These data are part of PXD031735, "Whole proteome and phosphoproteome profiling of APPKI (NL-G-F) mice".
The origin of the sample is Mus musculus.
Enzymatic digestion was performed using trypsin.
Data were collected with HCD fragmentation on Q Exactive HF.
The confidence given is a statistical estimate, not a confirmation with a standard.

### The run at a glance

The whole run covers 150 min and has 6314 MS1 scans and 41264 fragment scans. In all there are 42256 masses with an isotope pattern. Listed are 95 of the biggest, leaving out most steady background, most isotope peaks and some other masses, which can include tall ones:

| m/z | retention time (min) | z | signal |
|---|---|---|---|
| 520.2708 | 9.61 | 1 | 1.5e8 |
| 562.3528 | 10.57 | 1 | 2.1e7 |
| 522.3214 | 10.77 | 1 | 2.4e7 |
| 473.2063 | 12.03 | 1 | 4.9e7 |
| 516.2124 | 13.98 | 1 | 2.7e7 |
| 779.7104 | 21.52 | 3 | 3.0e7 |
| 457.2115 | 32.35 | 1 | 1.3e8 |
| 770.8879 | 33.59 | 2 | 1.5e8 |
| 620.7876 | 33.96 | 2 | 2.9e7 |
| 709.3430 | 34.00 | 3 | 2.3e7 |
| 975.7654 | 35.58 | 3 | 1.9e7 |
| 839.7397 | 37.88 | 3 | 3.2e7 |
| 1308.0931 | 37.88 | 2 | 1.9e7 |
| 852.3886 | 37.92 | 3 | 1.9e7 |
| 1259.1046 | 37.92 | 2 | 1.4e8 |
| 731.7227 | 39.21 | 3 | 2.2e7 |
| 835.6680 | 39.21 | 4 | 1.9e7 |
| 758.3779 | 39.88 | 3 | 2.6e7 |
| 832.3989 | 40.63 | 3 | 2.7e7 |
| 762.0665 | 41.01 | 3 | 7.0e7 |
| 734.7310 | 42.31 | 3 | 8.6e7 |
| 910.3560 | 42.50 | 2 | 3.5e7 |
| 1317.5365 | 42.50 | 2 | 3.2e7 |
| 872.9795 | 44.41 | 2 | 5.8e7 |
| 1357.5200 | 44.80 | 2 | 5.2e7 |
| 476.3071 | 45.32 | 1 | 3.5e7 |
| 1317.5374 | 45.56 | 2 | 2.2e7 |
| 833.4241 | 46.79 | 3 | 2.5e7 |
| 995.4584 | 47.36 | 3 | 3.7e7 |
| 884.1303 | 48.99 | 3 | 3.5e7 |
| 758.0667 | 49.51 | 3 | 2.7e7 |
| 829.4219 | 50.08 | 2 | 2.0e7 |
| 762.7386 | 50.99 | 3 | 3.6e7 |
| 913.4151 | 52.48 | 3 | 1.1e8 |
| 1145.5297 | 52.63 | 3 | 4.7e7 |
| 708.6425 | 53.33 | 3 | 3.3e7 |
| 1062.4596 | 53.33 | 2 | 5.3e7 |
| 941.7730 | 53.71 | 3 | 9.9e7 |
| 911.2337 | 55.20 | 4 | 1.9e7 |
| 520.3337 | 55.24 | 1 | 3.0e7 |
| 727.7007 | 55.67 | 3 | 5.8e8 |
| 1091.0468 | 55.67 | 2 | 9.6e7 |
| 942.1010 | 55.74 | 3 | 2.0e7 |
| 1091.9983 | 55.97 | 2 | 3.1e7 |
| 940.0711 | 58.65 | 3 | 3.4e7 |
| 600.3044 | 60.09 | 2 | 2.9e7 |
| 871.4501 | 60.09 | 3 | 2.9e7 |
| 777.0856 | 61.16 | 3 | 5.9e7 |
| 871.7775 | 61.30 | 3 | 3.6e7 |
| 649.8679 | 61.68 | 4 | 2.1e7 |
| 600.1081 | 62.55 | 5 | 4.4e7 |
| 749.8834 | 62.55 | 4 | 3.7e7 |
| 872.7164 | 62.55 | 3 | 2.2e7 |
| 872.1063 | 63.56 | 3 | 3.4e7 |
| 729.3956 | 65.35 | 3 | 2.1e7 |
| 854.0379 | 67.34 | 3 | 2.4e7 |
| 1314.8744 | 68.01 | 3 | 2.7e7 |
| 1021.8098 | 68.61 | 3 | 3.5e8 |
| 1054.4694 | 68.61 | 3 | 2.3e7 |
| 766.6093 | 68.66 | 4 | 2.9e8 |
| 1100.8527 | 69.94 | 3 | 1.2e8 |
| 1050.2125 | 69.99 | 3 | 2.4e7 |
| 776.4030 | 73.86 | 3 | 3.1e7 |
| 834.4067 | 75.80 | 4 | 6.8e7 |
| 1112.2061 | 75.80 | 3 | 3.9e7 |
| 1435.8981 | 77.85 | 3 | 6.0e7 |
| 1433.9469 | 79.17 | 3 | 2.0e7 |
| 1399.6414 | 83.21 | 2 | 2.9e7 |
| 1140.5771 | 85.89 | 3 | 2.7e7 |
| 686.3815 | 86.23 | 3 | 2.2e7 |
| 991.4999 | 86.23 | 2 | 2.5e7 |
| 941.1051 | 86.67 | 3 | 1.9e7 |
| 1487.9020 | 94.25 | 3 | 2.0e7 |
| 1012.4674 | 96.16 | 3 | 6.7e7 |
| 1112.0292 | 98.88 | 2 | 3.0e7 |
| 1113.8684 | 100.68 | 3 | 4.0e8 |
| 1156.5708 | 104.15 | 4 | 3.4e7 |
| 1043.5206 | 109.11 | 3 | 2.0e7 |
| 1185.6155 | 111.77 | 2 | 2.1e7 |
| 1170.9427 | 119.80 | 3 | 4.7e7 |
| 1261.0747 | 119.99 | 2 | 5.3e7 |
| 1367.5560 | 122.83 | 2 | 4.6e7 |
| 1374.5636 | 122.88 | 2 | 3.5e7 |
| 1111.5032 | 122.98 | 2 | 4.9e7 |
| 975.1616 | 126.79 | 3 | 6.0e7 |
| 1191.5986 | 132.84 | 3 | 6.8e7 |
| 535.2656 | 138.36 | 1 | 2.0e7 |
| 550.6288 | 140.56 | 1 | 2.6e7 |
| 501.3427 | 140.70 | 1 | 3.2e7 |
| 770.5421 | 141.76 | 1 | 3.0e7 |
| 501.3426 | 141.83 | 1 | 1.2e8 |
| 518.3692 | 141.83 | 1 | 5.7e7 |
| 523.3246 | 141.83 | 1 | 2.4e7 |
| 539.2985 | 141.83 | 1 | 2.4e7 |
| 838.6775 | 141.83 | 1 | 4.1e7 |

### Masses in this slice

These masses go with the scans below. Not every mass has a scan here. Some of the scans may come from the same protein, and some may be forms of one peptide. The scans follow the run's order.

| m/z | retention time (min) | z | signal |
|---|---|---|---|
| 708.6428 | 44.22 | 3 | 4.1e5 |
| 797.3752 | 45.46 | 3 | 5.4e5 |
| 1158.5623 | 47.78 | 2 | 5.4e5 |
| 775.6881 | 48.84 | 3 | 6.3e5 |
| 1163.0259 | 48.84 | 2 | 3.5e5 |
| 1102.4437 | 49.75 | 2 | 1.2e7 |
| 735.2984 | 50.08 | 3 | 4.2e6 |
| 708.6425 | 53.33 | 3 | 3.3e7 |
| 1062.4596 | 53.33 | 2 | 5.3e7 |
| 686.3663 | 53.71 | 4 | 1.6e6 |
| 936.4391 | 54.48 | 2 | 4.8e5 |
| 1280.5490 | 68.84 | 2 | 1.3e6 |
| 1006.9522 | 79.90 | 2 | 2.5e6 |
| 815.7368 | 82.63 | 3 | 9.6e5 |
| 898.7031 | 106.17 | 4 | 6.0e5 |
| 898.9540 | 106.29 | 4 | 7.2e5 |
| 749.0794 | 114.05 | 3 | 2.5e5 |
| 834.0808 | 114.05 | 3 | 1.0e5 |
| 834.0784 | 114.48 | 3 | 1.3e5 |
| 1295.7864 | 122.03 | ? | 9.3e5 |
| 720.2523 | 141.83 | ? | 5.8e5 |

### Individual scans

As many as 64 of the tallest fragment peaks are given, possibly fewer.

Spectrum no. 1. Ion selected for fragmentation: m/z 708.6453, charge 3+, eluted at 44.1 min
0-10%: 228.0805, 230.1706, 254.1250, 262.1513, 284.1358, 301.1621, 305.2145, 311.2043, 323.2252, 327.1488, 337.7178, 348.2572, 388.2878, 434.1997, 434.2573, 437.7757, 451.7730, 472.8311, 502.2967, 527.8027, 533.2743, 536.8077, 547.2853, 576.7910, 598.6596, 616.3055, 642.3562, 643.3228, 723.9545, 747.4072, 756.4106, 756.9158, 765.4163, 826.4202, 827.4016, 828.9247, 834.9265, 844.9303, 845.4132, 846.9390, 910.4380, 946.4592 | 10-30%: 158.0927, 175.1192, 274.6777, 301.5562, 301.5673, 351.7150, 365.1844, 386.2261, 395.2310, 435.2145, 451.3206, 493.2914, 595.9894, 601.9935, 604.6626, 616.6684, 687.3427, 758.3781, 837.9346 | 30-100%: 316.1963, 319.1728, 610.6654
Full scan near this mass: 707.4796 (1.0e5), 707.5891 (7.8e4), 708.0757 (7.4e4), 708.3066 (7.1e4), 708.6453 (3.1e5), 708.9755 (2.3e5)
Marked peaks:
mz,ion
175.1192,y1
262.1513,y2
319.1728,y3
434.1997,y4
547.2853,y5
274.6777,b2++
365.1844,b3++
158.0927,y1-NH3
301.1621,y3-H2O
616.3055,y6-H3PO4
687.3427,y7-H3PO4
758.3781,y8-H3PO4
845.4132,y9-H3PO4
946.4592,y10-H3PO4
316.1963,b3-H3PO4++
351.7150,b4-H3PO4++
435.2145,b5-H3PO4++
305.2145,intact tag
Candidates:
1. (tmtpro)-SRT(ph)AS(ph)LTSAAS(ph)IDGSR (70%)
2. (tmtpro)-SRT(ph)ASLT(ph)SAAS(ph)IDGSR (15%)
3. (tmtpro)-SRT(ph)ASLTS(ph)AAS(ph)IDGSR (10%)
The fragments leave the site open.
Protein: Protein NDRG2 (Ndrg2, Q9QYG0)

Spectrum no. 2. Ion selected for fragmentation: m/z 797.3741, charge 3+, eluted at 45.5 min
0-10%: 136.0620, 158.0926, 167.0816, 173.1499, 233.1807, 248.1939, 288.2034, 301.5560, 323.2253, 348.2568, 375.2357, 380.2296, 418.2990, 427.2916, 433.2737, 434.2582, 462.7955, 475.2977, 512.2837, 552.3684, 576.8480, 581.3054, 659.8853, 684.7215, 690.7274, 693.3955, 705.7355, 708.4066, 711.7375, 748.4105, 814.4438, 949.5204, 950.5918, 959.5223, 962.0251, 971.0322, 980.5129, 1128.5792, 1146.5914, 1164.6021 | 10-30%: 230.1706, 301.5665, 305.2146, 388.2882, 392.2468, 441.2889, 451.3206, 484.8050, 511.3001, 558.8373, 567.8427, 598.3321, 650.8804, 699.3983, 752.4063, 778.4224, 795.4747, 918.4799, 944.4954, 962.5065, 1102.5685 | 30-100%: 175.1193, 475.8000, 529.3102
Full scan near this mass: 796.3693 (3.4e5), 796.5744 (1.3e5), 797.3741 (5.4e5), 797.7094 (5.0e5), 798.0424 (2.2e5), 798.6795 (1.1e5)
Marked peaks:
mz,ion
175.1193,y1
288.2034,y2
375.2357,y3
529.3102,y5
392.2468,b1
441.2889,b3++
158.0926,y1-NH3
511.3001,y5-H2O
512.2837,y5-NH3
598.3321,y6-H3PO4
950.5918,b4-H3PO4
475.8000,b4-H3PO4++
567.8427,b6-H3PO4++
659.8853,b8-H3PO4++
708.4066,b9-H3PO4++
305.2146,intact tag
Candidates:
1. (tmtpro)-SGK(tmtpro)S(ph)PSPSPT(ph)S(ph)PGSLR (35%)
2. (tmtpro)-SGK(tmtpro)SPS(ph)PSPT(ph)S(ph)PGSLR (25%)
3. (tmtpro)-SGK(tmtpro)SPSPS(ph)PT(ph)S(ph)PGSLR (15%)
4. (tmtpro)-SGK(tmtpro)S(ph)PS(ph)PS(ph)PTSPGSLR (10%)
5. another sequence or form (15%)
The fragments leave the site open.
Protein: Serine/threonine-protein kinase DCLK1 (Dclk1, Q9JLM8)

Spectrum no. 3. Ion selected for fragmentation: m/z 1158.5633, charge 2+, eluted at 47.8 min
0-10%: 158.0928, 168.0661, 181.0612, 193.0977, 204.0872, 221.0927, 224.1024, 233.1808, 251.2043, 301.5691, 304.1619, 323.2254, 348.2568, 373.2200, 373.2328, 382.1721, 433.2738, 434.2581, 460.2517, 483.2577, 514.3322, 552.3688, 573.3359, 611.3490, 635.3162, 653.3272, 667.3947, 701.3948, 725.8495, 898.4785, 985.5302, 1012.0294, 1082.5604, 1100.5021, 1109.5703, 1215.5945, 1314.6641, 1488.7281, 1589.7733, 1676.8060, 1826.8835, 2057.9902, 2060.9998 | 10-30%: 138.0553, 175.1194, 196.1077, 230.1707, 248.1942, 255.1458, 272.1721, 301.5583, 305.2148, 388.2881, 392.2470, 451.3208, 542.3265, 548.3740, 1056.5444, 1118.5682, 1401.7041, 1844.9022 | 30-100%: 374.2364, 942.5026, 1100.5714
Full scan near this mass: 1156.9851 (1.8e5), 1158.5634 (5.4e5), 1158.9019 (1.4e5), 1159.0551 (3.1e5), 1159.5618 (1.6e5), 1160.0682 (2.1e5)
Marked peaks:
mz,ion
175.1194,y1
272.1721,y2
373.2200,y3
460.2517,y4
573.3359,y5
701.3948,y6
942.5026,y9
1100.5714,y11
1215.5945,y12
1314.6641,y13
1401.7041,y14
1488.7281,y15
1589.7733,y16
392.2470,b1
158.0928,y1-NH3
255.1458,y2-NH3
1082.5604,y11-H2O
1826.8835,y19-H3PO4
542.3265,b3-H2O
1118.5682,b9-H3PO4
1109.5703,p-H3PO4++
483.2577,int(PGSQL)
305.2148,intact tag
Candidates:
1. (tmtpro)-SPAS(ph)TSSVN(deam)GTPGSQLSTPR (90%)
Protein: Serine/threonine-protein kinase DCLK1 (Dclk1, Q9JLM8)

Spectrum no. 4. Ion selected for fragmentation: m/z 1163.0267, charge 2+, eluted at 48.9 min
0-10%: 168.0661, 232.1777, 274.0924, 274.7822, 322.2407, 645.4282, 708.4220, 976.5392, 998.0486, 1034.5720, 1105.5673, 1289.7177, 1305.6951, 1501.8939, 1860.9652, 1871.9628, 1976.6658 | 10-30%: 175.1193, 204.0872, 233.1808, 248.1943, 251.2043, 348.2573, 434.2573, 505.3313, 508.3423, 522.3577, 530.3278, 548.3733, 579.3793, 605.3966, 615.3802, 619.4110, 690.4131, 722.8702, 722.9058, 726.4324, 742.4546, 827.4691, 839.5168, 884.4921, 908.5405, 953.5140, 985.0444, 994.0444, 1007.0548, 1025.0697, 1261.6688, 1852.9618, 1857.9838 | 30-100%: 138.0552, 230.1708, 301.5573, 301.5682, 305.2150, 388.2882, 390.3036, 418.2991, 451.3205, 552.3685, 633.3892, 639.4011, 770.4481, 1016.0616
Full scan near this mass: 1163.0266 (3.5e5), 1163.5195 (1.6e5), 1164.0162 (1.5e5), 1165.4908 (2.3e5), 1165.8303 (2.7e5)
Marked peaks:
mz,ion
451.3205,y1
552.3685,y2
639.4011,y3
726.4324,y4
839.5168,y5
418.2991,b1
505.3313,b2
633.3892,b3
770.4481,b4
827.4691,b5
884.4921,b6
708.4220,y4-H2O
908.5405,y6-H3PO4
615.3802,b3-H2O
953.5140,b7-H3PO4
390.3036,a1
605.3966,a3
742.4546,a4
305.2150,intact tag
Candidates:
1. (tmtpro)-ISQHGGS(ph)ST(ph)S(ph)LSSTK(tmtpro) (40%)
2. (tmtpro)-ISQHGGS(ph)S(ph)TS(ph)LSSTK(tmtpro) (35%)
3. (tmtpro)-ISQHGGSS(ph)T(ph)S(ph)LSSTK(tmtpro) (20%)
The fragments leave the site open.
Protein: Serine/threonine-protein kinase DCLK1 (Dclk1, Q9JLM8)

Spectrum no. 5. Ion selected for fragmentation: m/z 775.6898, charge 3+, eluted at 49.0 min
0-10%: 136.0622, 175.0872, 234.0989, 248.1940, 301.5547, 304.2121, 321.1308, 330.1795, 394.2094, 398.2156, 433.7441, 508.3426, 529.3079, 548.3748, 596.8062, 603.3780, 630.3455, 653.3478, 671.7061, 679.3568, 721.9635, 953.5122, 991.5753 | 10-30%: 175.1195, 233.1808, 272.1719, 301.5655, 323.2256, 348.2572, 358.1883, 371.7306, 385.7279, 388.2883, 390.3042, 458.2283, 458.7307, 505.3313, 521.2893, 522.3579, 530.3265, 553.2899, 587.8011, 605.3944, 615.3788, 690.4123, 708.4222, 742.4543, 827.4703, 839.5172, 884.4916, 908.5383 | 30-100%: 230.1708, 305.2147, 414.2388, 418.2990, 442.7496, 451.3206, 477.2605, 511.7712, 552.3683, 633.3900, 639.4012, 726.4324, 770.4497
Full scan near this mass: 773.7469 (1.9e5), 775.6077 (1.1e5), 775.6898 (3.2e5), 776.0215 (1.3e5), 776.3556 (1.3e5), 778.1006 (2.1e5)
Marked peaks:
mz,ion
451.3206,y1
552.3683,y2
639.4012,y3
726.4324,y4
839.5172,y5
418.2990,b1
505.3313,b2
633.3900,b3
770.4497,b4
385.7279,b4++
827.4703,b5
414.2388,b5++
884.4916,b6
442.7496,b6++
708.4222,y4-H2O
908.5383,y6-H3PO4
615.3788,b3-H2O
433.7441,b6-H2O++
953.5122,b7-H3PO4
477.2605,b7-H3PO4++
390.3042,a1
605.3944,a3
742.4543,a4
305.2147,intact tag
Candidates:
1. (tmtpro)-ISQHGGS(ph)ST(ph)S(ph)LSSTK(tmtpro) (45%)
2. (tmtpro)-ISQHGGS(ph)S(ph)TS(ph)LSSTK(tmtpro) (45%)
The fragments leave the site open.
Protein: Serine/threonine-protein kinase DCLK1 (Dclk1, Q9JLM8)

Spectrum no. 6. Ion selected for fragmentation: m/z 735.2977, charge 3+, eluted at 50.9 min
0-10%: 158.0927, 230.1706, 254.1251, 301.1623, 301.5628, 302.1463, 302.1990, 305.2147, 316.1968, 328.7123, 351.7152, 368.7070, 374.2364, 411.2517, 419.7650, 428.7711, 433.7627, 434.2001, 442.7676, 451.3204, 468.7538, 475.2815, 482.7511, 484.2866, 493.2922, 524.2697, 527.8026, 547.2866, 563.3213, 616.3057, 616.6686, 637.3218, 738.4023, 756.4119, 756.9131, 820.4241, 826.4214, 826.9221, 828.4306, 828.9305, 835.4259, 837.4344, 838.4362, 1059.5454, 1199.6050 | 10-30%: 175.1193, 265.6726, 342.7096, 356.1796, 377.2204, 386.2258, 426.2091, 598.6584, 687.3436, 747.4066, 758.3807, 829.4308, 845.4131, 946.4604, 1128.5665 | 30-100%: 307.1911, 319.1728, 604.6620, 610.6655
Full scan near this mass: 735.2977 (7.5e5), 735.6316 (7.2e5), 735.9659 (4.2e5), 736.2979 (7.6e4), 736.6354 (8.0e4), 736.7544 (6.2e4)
Marked peaks:
mz,ion
175.1193,y1
319.1728,y3
434.2001,y4
547.2866,y5
158.0927,y1-NH3
301.1623,y3-H2O
302.1463,y3-NH3
616.3057,y6-H3PO4
687.3436,y7-H3PO4
758.3807,y8-H3PO4
845.4131,y9-H3PO4
946.4604,y10-H3PO4
1059.5454,y11-H3PO4
265.6726,b2-H3PO4++
356.1796,b3-H3PO4++
305.2147,intact tag
Candidates:
1. (tmtpro)-S(ph)RT(ph)AS(ph)LTSAAS(ph)IDGSR (95%)
Protein: Protein NDRG2 (Ndrg2, Q9QYG0)

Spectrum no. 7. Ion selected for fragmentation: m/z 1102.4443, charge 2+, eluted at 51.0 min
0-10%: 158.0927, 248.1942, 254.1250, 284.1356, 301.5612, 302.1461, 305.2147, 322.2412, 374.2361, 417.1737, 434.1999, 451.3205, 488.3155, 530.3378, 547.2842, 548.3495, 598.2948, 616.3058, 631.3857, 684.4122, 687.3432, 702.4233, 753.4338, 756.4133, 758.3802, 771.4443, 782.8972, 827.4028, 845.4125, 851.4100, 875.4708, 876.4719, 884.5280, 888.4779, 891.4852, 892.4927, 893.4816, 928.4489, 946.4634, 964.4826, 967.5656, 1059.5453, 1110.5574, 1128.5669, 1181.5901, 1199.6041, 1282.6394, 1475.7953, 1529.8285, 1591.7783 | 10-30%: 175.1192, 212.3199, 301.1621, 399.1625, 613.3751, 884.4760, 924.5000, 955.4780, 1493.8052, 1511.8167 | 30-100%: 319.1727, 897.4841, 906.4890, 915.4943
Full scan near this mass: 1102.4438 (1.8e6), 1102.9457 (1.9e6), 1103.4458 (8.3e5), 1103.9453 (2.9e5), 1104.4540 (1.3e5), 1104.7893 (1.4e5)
The same neutral mass as scan 6, in a different charge state and at about the same time. Recurring here: that scan's y1, y3, y4 and y5.
Marked peaks:
mz,ion
175.1192,y1
319.1727,y3
434.1999,y4
547.2842,y5
158.0927,y1-NH3
301.1621,y3-H2O
302.1461,y3-NH3
417.1737,y4-NH3
616.3058,y6-H3PO4
687.3432,y7-H3PO4
758.3802,y8-H3PO4
845.4125,y9-H3PO4
946.4634,y10-H3PO4
1059.5453,y11-H3PO4
530.3378,b2-H3PO4
305.2147,intact tag
Candidates:
1. (tmtpro)-S(ph)RT(ph)AS(ph)LTSAAS(ph)IDGSR (70%)
2. (tmtpro)-S(ph)RTAS(ph)LT(ph)SAAS(ph)IDGSR (15%)
3. (tmtpro)-SRT(ph)AS(ph)LT(ph)SAAS(ph)IDGSR (10%)
The fragments leave the site open.
Protein: Protein NDRG2 (Ndrg2, Q9QYG0)

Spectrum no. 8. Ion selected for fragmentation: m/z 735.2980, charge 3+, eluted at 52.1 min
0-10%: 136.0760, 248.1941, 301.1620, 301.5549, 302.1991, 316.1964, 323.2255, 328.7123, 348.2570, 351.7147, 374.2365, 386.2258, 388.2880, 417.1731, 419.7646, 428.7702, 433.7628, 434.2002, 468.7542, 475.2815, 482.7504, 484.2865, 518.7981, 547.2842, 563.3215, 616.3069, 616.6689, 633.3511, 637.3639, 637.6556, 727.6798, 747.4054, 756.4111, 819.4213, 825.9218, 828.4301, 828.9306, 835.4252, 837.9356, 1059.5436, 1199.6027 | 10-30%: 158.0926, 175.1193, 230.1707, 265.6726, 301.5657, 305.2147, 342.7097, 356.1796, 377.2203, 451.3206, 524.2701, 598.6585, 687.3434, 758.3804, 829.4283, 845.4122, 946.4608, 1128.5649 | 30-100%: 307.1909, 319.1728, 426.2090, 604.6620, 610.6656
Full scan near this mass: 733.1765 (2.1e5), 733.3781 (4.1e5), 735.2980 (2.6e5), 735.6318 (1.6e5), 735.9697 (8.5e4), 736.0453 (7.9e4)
The same precursor as scan 6. The peaks in common include that scan's y1, y3, y4 and y5.
Marked peaks:
mz,ion
175.1193,y1
319.1728,y3
434.2002,y4
547.2842,y5
158.0926,y1-NH3
301.1620,y3-H2O
417.1731,y4-NH3
616.3069,y6-H3PO4
687.3434,y7-H3PO4
758.3804,y8-H3PO4
845.4122,y9-H3PO4
946.4608,y10-H3PO4
1059.5436,y11-H3PO4
265.6726,b2-H3PO4++
356.1796,b3-H3PO4++
305.2147,intact tag
Candidates:
1. (tmtpro)-S(ph)RT(ph)AS(ph)LTSAAS(ph)IDGSR (95%)
Protein: Protein NDRG2 (Ndrg2, Q9QYG0)

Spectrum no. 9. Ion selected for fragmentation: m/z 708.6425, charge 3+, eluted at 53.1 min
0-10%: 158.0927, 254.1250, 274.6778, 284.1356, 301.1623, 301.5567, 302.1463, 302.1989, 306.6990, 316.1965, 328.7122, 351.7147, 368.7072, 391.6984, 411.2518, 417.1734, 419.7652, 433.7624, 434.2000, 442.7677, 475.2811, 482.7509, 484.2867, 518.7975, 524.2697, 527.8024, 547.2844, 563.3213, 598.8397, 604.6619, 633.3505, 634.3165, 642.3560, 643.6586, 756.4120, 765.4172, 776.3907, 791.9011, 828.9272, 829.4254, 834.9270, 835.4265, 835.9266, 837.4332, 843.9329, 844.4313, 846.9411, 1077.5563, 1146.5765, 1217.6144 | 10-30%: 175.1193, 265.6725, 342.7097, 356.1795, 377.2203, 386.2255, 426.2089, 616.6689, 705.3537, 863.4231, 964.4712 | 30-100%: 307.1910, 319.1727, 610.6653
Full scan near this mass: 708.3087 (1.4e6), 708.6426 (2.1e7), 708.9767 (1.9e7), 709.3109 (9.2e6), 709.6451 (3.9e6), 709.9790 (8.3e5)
Against scan 6, the neutral mass is about 79.97 Da lighter. The peaks in common include scan 6's y1, y3, y4 and y5.
Marked peaks:
mz,ion
175.1193,y1
319.1727,y3
434.2000,y4
547.2844,y5
634.3165,y6
705.3537,y7
776.3907,y8
863.4231,y9
964.4712,y10
1077.5563,y11
158.0927,y1-NH3
301.1623,y3-H2O
302.1463,y3-NH3
417.1734,y4-NH3
1146.5765,y12-H3PO4
1217.6144,y13-H3PO4
265.6725,b2-H3PO4++
356.1795,b3-H3PO4++
391.6984,b4-H3PO4++
Candidates:
1. (tmtpro)-S(ph)RT(ph)AS(ph)LTSAASIDGSR (98%)
Protein: Protein NDRG2 (Ndrg2, Q9QYG0)

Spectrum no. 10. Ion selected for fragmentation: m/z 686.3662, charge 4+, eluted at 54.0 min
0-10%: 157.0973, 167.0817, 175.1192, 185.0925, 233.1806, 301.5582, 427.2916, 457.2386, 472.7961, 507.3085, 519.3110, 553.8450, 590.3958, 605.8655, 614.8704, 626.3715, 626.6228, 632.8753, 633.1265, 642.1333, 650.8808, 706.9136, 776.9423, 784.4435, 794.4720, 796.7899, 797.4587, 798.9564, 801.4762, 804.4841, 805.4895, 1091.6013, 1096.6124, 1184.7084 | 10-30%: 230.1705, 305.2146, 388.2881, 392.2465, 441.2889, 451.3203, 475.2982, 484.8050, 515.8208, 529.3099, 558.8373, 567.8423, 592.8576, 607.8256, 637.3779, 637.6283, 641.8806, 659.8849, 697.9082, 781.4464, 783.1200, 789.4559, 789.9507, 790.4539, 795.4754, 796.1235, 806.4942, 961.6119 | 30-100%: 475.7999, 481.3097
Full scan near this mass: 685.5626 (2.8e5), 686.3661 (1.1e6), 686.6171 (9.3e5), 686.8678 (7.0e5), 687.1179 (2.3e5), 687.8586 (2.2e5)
Marked peaks:
mz,ion
451.3203,y1
961.6119,y6
481.3097,y6++
392.2465,b1
441.2889,b3++
590.3958,y2-NH3
472.7961,y6-NH3++
515.8208,y7-H3PO4++
614.8704,y9-H3PO4++
706.9136,y11-H3PO4++
798.9564,y13-H3PO4++
475.7999,b4-H3PO4++
567.8423,b6-H3PO4++
607.8256,b6-H2O++
659.8849,b8-H3PO4++
305.2146,intact tag
Candidates:
1. (tmtpro)-SGK(tmtpro)S(ph)PSPSPTS(ph)PGSLRK(tmtpro) (70%)
2. (tmtpro)-SGK(tmtpro)SPS(ph)PSPTS(ph)PGSLRK(tmtpro) (30%)
The fragments leave the site open.
Protein: Serine/threonine-protein kinase DCLK1 (Dclk1, Q9JLM8)

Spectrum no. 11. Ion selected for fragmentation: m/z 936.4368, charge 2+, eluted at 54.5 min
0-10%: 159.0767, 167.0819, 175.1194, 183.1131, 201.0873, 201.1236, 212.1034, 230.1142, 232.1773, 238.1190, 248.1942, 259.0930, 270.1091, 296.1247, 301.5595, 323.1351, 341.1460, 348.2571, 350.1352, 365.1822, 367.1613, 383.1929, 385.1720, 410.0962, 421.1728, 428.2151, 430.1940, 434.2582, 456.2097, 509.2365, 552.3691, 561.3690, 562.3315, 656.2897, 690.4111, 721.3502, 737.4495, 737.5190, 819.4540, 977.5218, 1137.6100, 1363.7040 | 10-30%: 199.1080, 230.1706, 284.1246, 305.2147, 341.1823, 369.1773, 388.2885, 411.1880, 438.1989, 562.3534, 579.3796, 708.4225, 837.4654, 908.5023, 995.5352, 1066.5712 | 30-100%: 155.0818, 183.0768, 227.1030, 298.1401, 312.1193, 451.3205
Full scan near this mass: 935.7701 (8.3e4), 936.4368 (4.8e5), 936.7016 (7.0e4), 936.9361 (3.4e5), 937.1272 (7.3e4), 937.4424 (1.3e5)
Marked peaks:
mz,ion
451.3205,y1
579.3796,y2
708.4225,y3
837.4654,y4
908.5023,y5
995.5352,y6
1066.5712,y7
1137.6100,y8
1363.7040,y10
410.0962,b3
561.3690,y2-H2O
562.3534,y2-NH3
690.4111,y3-H2O
819.4540,y4-H2O
977.5218,y6-H2O
183.0768,b2-H3PO4
312.1193,b3-H3PO4
411.1880,b4-H3PO4
159.0767,int(AS)
199.1080,int(PE-CO)
201.0873,int(AE)
212.1034,int(AAS-H2O)
227.1030,int(PE)
230.1142,int(AAS)
259.0930,int(EE)
298.1401,int(PEA)
369.1773,int(PEAA)
456.2097,int(PEAAS)
305.2147,intact tag
Candidates:
1. (ac)-S(ph)AEVPEAASAEEQK(tmtpro) (99%)
Protein: cAMP-regulated phosphoprotein 19 (Arpp19, P56212)

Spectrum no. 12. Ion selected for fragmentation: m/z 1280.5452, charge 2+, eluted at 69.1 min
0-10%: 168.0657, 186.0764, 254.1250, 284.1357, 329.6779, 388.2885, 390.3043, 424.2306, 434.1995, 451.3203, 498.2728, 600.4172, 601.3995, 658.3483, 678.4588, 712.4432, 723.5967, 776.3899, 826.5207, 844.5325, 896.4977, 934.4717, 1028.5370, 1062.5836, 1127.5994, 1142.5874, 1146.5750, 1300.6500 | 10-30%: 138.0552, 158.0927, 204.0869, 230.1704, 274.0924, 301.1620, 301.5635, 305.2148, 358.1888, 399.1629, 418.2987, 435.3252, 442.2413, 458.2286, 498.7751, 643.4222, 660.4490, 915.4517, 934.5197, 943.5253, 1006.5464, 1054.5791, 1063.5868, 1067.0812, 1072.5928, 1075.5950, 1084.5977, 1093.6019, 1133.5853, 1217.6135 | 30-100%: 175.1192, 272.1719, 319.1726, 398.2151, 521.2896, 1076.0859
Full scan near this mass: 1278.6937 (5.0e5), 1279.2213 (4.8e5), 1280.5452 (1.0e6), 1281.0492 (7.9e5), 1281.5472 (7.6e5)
Marked peaks:
mz,ion
175.1192,y1
319.1726,y3
434.1995,y4
776.3899,y8
418.2987,b1
158.0927,y1-NH3
301.1620,y3-H2O
1146.5750,y12-H3PO4
1217.6135,y13-H3PO4
643.4222,b3-H3PO4
390.3043,a1
305.2148,intact tag
Candidates:
1. (tmtpro)-LS(ph)RS(ph)RT(ph)ASLTS(ph)AASIDGSR (45%)
2. (tmtpro)-LS(ph)RS(ph)RT(ph)ASLT(ph)SAASIDGSR (20%)
3. (tmtpro)-LS(ph)RS(ph)RT(ph)AS(ph)LTSAASIDGSR (15%)
4. another sequence or form (20%)
The fragments leave the site open.
Protein: Protein NDRG2 (Ndrg2, Q9QYG0), if the peptide is right

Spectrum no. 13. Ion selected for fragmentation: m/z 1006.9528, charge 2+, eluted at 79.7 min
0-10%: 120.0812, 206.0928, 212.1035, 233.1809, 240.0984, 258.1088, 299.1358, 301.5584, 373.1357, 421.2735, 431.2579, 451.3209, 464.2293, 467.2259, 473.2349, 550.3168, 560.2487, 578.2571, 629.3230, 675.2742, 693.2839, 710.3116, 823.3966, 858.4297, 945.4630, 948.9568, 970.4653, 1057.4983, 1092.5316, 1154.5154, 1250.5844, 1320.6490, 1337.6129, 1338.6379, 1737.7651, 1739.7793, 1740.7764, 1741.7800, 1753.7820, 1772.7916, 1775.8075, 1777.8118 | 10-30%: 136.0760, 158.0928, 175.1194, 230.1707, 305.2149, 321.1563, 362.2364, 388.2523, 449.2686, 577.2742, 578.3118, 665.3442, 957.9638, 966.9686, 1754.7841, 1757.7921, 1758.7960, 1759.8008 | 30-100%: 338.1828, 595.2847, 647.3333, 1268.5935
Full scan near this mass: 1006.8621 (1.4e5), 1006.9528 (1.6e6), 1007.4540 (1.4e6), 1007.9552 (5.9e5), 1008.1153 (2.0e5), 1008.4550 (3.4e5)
Marked peaks:
mz,ion
175.1194,y1
338.1828,y2
467.2259,y3
595.2847,y4
710.3116,y5
823.3966,y6
970.4653,y7
1057.4983,y8
1268.5935,y10
362.2364,b1
449.2686,b2
578.3118,b3
158.0928,y1-NH3
321.1563,y2-NH3
577.2742,y4-H2O
578.2571,y4-NH3
693.2839,y5-NH3
1154.5154,y9-NH3
1250.5844,y10-H2O
1337.6129,y11-H3PO4
431.2579,b2-H2O
647.3333,b4-H3PO4
858.4297,b6-H3PO4
945.4630,b7-H3PO4
1092.5316,b8-H3PO4
1320.6490,b10-H3PO4
421.2735,a2
550.3168,a3
957.9638,p-H3PO4++
212.1035,int(PN)
240.0984,int(QE-H2O)
258.1088,int(QE)
299.1358,int(PNS)
373.1357,int(DQE)
120.0812,imm(F)
136.0760,imm(Y)
305.2149,intact tag
Candidates:
1. (tmtpro)-GSES(ph)PNSFLDQEYR (99%)
Protein: Connector enhancer of kinase suppressor of ras 2 (Cnksr2, Q80YA9)

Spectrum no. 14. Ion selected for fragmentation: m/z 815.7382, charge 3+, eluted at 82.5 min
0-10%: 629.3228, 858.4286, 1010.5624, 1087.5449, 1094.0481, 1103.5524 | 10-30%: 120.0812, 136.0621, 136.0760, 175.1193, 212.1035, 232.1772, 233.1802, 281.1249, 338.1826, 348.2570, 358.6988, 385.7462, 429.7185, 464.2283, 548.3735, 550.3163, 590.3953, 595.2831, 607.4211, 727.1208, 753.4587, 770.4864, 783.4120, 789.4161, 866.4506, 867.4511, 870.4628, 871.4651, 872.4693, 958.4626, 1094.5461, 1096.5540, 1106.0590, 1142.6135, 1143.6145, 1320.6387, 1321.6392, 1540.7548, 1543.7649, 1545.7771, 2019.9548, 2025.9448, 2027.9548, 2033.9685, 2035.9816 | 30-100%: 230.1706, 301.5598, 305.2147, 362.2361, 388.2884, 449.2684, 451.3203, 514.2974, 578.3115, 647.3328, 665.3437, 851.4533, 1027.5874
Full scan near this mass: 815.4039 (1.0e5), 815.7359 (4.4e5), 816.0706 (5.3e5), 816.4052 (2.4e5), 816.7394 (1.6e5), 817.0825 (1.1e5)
Relative to scan 13, this peptide measures about 432.30 Da heavier. Shared peaks include scan 13's b1, b2 and b3. Shifted by that mass: scan 13's y1 to 607.4211 (y2 here), y2 to 770.4864 (y3 here), y4 to 1027.5874 (y5 here), y5 to 1142.6135 (y6 here).
Marked peaks:
mz,ion
451.3203,y1
607.4211,y2
770.4864,y3
385.7462,y3++
1027.5874,y5
514.2974,y5++
1142.6135,y6
362.2361,b1
449.2684,b2
578.3115,b3
590.3953,y2-NH3
753.4587,y3-NH3
1010.5624,y5-NH3
647.3328,b4-H3PO4
858.4286,b6-H3PO4
1320.6387,b10-H3PO4
550.3163,a3
212.1035,int(PN)
120.0812,imm(F)
136.0760,imm(Y)
305.2147,intact tag
1143.6145,y6 13C
1321.6392,b10-H3PO4 13C
Candidates:
1. (tmtpro)-GSES(ph)PNSFLDQEYRK(tmtpro) (65%)
2. (tmtpro)-GSESPNS(ph)FLDQEYRK(tmtpro) (30%)
The fragments leave the site open.
Protein: Connector enhancer of kinase suppressor of ras 2 (Cnksr2, Q80YA9)

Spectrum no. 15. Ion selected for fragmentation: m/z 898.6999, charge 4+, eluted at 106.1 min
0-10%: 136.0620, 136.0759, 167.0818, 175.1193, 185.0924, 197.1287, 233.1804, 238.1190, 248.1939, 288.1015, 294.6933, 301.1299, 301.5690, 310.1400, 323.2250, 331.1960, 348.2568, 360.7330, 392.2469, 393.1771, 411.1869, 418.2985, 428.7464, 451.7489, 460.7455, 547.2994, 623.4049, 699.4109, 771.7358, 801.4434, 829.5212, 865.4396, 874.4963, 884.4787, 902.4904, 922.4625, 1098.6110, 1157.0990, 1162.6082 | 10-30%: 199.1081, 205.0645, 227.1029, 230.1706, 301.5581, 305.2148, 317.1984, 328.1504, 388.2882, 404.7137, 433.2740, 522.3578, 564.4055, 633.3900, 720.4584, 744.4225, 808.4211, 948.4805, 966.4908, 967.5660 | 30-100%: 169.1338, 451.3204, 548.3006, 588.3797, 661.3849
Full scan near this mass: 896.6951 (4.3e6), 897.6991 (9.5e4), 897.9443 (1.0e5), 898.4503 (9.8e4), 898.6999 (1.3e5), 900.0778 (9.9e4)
Marked peaks:
mz,ion
451.3204,y1
588.3797,y2
294.6933,y2++
829.5212,y4
433.2740,b1
548.3006,b2
661.3849,b3
808.4211,b4
865.4396,b5
966.4908,b6
1162.6082,b8
699.4109,y3-NH3
744.4225,b4-CH4SO
801.4434,b5-CH4SO
902.4904,b6-CH4SO
948.4805,b6-H2O
1098.6110,b8-CH4SO
633.3900,a3
169.1338,int(PV-CO)
197.1287,int(PV)
199.1081,int(TP)
205.0645,int(M(ox)G)
227.1029,int(PE)
301.1299,int(YH)
310.1400,int(PET-H2O)
328.1504,int(PET)
136.0759,imm(Y)
305.2148,intact tag
Candidates:
1. (tmtpro)-QDIM(ox)GTPVPETTLYHTFQQSS(ph)LQHK(tmtpro) picked at isotope +1 (20%)
2. (tmtpro)-QDIM(ox)GTPVPETTLYHTFQQS(ph)SLQHK(tmtpro) picked at isotope +1 (15%)
3. (tmtpro)-QDIM(ox)GTPVPETTLYHT(ph)FQQSSLQHK(tmtpro) picked at isotope +1 (10%)
4. (tmtpro)-QDIM(ox)GTPVPETT(ph)LYHTFQQSSLQHK(tmtpro) picked at isotope +1 (10%)
5. another sequence or form (45%)
The fragments leave the site open.
Protein: Connector enhancer of kinase suppressor of ras 2 (Cnksr2, Q80YA9), if the peptide is right

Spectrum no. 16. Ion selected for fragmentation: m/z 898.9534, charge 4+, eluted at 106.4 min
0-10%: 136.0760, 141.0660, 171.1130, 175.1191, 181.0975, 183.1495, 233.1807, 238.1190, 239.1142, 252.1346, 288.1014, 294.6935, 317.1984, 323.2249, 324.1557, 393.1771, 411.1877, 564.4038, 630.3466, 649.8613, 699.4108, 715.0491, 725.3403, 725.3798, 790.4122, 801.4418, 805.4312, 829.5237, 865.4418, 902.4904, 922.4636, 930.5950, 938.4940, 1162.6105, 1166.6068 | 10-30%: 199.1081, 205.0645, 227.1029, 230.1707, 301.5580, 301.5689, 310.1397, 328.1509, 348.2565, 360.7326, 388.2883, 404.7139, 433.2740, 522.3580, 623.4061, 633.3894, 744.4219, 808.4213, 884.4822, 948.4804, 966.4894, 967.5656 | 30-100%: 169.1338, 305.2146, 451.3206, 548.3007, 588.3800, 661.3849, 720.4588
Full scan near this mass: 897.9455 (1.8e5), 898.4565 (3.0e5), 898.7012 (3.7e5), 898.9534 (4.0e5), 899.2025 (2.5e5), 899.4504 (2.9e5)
Marked peaks:
mz,ion
451.3206,y1
588.3800,y2
294.6935,y2++
829.5237,y4
433.2740,b1
548.3007,b2
661.3849,b3
808.4213,b4
865.4418,b5
966.4894,b6
1162.6105,b8
699.4108,y3-NH3
744.4219,b4-CH4SO
790.4122,b4-H2O
801.4418,b5-CH4SO
902.4904,b6-CH4SO
948.4804,b6-H2O
633.3894,a3
938.4940,a6
171.1130,int(TP-CO)
181.0975,int(TP-H2O)
199.1081,int(TP)
205.0645,int(M(ox)G)
227.1029,int(PE)
239.1142,int(HT)
310.1397,int(PET-H2O)
328.1509,int(PET)
136.0760,imm(Y)
305.2146,intact tag
Candidates:
1. (tmtpro)-QDIM(ox)GTPVPETTLYHTFQQSS(ph)LQHK(tmtpro) picked at isotope +2 (25%)
2. (tmtpro)-QDIM(ox)GTPVPETTLYHTFQQS(ph)SLQHK(tmtpro) picked at isotope +2 (15%)
3. (tmtpro)-QDIM(ox)GTPVPETTLY(ph)HTFQQSSLQHK(tmtpro) picked at isotope +2 (15%)
4. (tmtpro)-QDIM(ox)GTPVPETTLYHT(ph)FQQSSLQHK(tmtpro) picked at isotope +2 (10%)
5. another sequence or form (35%)
The fragments leave the site open.
Protein: Connector enhancer of kinase suppressor of ras 2 (Cnksr2, Q80YA9), if the peptide is right

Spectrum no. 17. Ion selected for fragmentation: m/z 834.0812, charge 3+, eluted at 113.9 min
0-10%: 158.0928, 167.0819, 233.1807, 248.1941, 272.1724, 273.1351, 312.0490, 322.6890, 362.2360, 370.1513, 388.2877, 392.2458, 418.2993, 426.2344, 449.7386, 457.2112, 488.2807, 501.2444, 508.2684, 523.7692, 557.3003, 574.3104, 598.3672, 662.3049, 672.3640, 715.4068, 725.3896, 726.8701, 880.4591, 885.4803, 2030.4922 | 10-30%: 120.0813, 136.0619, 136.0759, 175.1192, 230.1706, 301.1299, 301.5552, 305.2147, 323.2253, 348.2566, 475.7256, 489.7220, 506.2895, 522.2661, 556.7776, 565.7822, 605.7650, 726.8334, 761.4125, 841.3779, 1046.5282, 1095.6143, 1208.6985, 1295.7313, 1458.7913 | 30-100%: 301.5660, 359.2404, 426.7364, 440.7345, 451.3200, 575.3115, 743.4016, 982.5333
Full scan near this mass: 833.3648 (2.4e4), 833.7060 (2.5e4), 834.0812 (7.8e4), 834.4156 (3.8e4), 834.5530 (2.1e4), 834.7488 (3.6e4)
Marked peaks:
mz,ion
175.1192,y1
359.2404,y3
1046.5282,y9
523.7692,y9++
392.2458,b1
506.2895,b2
841.3779,b5
489.7220,b6++
158.0928,y1-NH3
557.3003,y5-CH4SO
885.4803,y8-CH4SO
982.5333,y9-CH4SO
1095.6143,y10-CH4SO
1208.6985,y11-CH4SO
1295.7313,y12-CH4SO
1458.7913,y13-CH4SO
488.2807,b2-H2O
575.3115,b3-H3PO4
672.3640,b4-H3PO4
743.4016,b5-H3PO4
880.4591,b6-H3PO4
440.7345,b6-H3PO4++
522.2661,b7-H3PO4++
565.7822,b8-H3PO4++
605.7650,b8-H2O++
662.3049,b9-H2O++
426.2344,int(PSLQ)
501.2444,int(HYSL)
136.0759,imm(Y)
305.2147,intact tag
Candidates:
1. (tmtpro)-SNS(ph)PAHYSLLPSLQM(ox)DALR (99%)
Protein: Connector enhancer of kinase suppressor of ras 2 (Cnksr2, Q80YA9)

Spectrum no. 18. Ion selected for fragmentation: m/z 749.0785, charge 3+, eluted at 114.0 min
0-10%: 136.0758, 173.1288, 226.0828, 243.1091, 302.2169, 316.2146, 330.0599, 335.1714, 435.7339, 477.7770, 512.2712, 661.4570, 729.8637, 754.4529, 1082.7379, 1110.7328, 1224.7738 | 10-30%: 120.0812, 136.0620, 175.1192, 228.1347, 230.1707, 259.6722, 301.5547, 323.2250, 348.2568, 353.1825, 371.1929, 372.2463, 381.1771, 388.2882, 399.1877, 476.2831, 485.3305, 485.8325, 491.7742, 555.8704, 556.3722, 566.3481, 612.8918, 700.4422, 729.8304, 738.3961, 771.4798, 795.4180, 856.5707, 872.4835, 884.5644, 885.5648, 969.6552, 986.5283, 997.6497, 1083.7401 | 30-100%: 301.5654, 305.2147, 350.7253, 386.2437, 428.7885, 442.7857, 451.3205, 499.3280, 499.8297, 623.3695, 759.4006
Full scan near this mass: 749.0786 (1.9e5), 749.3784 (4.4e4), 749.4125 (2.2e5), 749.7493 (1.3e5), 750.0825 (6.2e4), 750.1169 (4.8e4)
Marked peaks:
mz,ion
451.3205,y1
566.3481,y2
623.3695,y3
259.6722,b2++
316.2146,b3++
491.7742,b6++
700.4422,b4-H3PO4
350.7253,b4-H3PO4++
771.4798,b5-H3PO4
386.2437,b5-H3PO4++
884.5644,b6-H3PO4
442.7857,b6-H3PO4++
997.6497,b7-H3PO4
499.3280,b7-H3PO4++
1110.7328,b8-H3PO4
555.8704,b8-H3PO4++
1224.7738,b9-H3PO4
612.8918,b9-H3PO4++
305.2147,intact tag
499.8297,b7-H3PO4++ 13C
556.3722,b8-H3PO4++ 13C
885.5648,b6-H3PO4 13C
Candidates:
1. (tmtpro)-RGIS(ph)ALLLNQGNGDK(tmtpro) picked at isotope +1 (90%)
Protein: Sodium/calcium exchanger 2 (Slc8a2, Q8K596)

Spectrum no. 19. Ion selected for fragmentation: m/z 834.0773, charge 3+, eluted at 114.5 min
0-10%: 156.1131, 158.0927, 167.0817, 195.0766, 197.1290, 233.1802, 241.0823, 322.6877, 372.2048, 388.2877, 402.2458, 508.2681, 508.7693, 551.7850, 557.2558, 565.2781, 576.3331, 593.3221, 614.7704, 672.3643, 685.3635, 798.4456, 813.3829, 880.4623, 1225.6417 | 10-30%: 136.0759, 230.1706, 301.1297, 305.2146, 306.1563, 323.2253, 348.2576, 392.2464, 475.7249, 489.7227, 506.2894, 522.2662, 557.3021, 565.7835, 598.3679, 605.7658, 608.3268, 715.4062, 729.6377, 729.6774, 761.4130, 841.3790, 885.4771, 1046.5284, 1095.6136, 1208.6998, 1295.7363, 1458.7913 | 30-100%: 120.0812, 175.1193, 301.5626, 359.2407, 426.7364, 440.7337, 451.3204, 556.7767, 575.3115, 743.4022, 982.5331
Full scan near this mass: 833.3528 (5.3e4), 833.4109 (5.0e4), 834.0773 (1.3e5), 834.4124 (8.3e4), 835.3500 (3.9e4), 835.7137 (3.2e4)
Same precursor as scan 17. Recurring here: that scan's b1, b2, b5, b6++, y1, y3 and y9.
Marked peaks:
mz,ion
175.1193,y1
359.2407,y3
1046.5284,y9
392.2464,b1
506.2894,b2
841.3790,b5
489.7227,b6++
614.7704,b8++
158.0927,y1-NH3
557.3021,y5-CH4SO
685.3635,y6-CH4SO
798.4456,y7-CH4SO
885.4771,y8-CH4SO
982.5331,y9-CH4SO
1095.6136,y10-CH4SO
1208.6998,y11-CH4SO
1295.7363,y12-CH4SO
1458.7913,y13-CH4SO
575.3115,b3-H3PO4
672.3643,b4-H3PO4
743.4022,b5-H3PO4
880.4623,b6-H3PO4
440.7337,b6-H3PO4++
522.2662,b7-H3PO4++
565.7835,b8-H3PO4++
605.7658,b8-H2O++
813.3829,a5
306.1563,int(PAH)
136.0759,imm(Y)
305.2146,intact tag
Candidates:
1. (tmtpro)-SNS(ph)PAHYSLLPSLQM(ox)DALR (99%)
Protein: Connector enhancer of kinase suppressor of ras 2 (Cnksr2, Q80YA9)

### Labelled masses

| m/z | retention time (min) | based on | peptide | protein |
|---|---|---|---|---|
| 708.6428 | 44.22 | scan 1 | (tmtpro)-SRT(ph)AS(ph)LTSAAS(ph)IDGSR (site uncertain) | Ndrg2 |
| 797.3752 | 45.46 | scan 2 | (tmtpro)-SGK(tmtpro)S(ph)PSPSPT(ph)S(ph)PGSLR (site uncertain) | Dclk1 |
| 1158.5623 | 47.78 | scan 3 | (tmtpro)-SPAS(ph)TSSVN(deam)GTPGSQLSTPR | Dclk1 |
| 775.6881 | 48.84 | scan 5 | (tmtpro)-ISQHGGS(ph)ST(ph)S(ph)LSSTK(tmtpro) (site uncertain) | Dclk1 |
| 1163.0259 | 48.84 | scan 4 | (tmtpro)-ISQHGGS(ph)ST(ph)S(ph)LSSTK(tmtpro) (site uncertain) | Dclk1 |
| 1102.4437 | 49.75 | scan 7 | (tmtpro)-S(ph)RT(ph)AS(ph)LTSAAS(ph)IDGSR (site uncertain) | Ndrg2 |
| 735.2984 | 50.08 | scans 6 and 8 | (tmtpro)-S(ph)RT(ph)AS(ph)LTSAAS(ph)IDGSR | Ndrg2 |
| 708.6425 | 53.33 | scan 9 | (tmtpro)-S(ph)RT(ph)AS(ph)LTSAASIDGSR | Ndrg2 |
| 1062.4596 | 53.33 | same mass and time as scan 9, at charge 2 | (tmtpro)-S(ph)RT(ph)AS(ph)LTSAASIDGSR | Ndrg2 |
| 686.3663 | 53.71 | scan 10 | (tmtpro)-SGK(tmtpro)S(ph)PSPSPTS(ph)PGSLRK(tmtpro) (site uncertain) | Dclk1 |
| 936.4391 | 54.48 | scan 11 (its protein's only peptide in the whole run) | (ac)-S(ph)AEVPEAASAEEQK(tmtpro) | Arpp19 (rests on one peptide) |
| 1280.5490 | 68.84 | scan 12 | (tmtpro)-LS(ph)RS(ph)RT(ph)ASLTS(ph)AASIDGSR (only a guess) | Ndrg2, if the peptide is right |
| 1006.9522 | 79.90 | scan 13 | (tmtpro)-GSES(ph)PNSFLDQEYR | Cnksr2 |
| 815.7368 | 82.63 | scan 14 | (tmtpro)-GSES(ph)PNSFLDQEYRK(tmtpro) (site uncertain) | Cnksr2 |
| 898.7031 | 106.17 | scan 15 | (tmtpro)-QDIM(ox)GTPVPETTLYHTFQQSS(ph)LQHK(tmtpro) picked at isotope +1 (only a guess) | Cnksr2, if the peptide is right |
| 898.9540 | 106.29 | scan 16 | (tmtpro)-QDIM(ox)GTPVPETTLYHTFQQSS(ph)LQHK(tmtpro) picked at isotope +2 (only a guess) | Cnksr2, if the peptide is right |
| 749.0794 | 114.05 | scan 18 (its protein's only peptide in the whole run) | (tmtpro)-RGIS(ph)ALLLNQGNGDK(tmtpro) picked at isotope +1 | Slc8a2 (rests on one peptide) |
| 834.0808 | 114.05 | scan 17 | (tmtpro)-SNS(ph)PAHYSLLPSLQM(ox)DALR | Cnksr2 |
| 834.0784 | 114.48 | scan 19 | (tmtpro)-SNS(ph)PAHYSLLPSLQM(ox)DALR | Cnksr2 |
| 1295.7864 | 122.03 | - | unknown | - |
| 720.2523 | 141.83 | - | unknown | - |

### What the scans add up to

- Scans 2, 3, 4, 5 and 10: 4 peptides of Serine/threonine-protein kinase DCLK1 (Dclk1, Q9JLM8). These scans cover residues 307-343 and 346-360 of its 756 residues.
- Scans 13, 14, 17 and 19: 3 peptides of Connector enhancer of kinase suppressor of ras 2 (Cnksr2, Q80YA9). These scans cover residues 387-401 and 503-521 of its 1032 residues. Scans 15 and 16 may belong here too.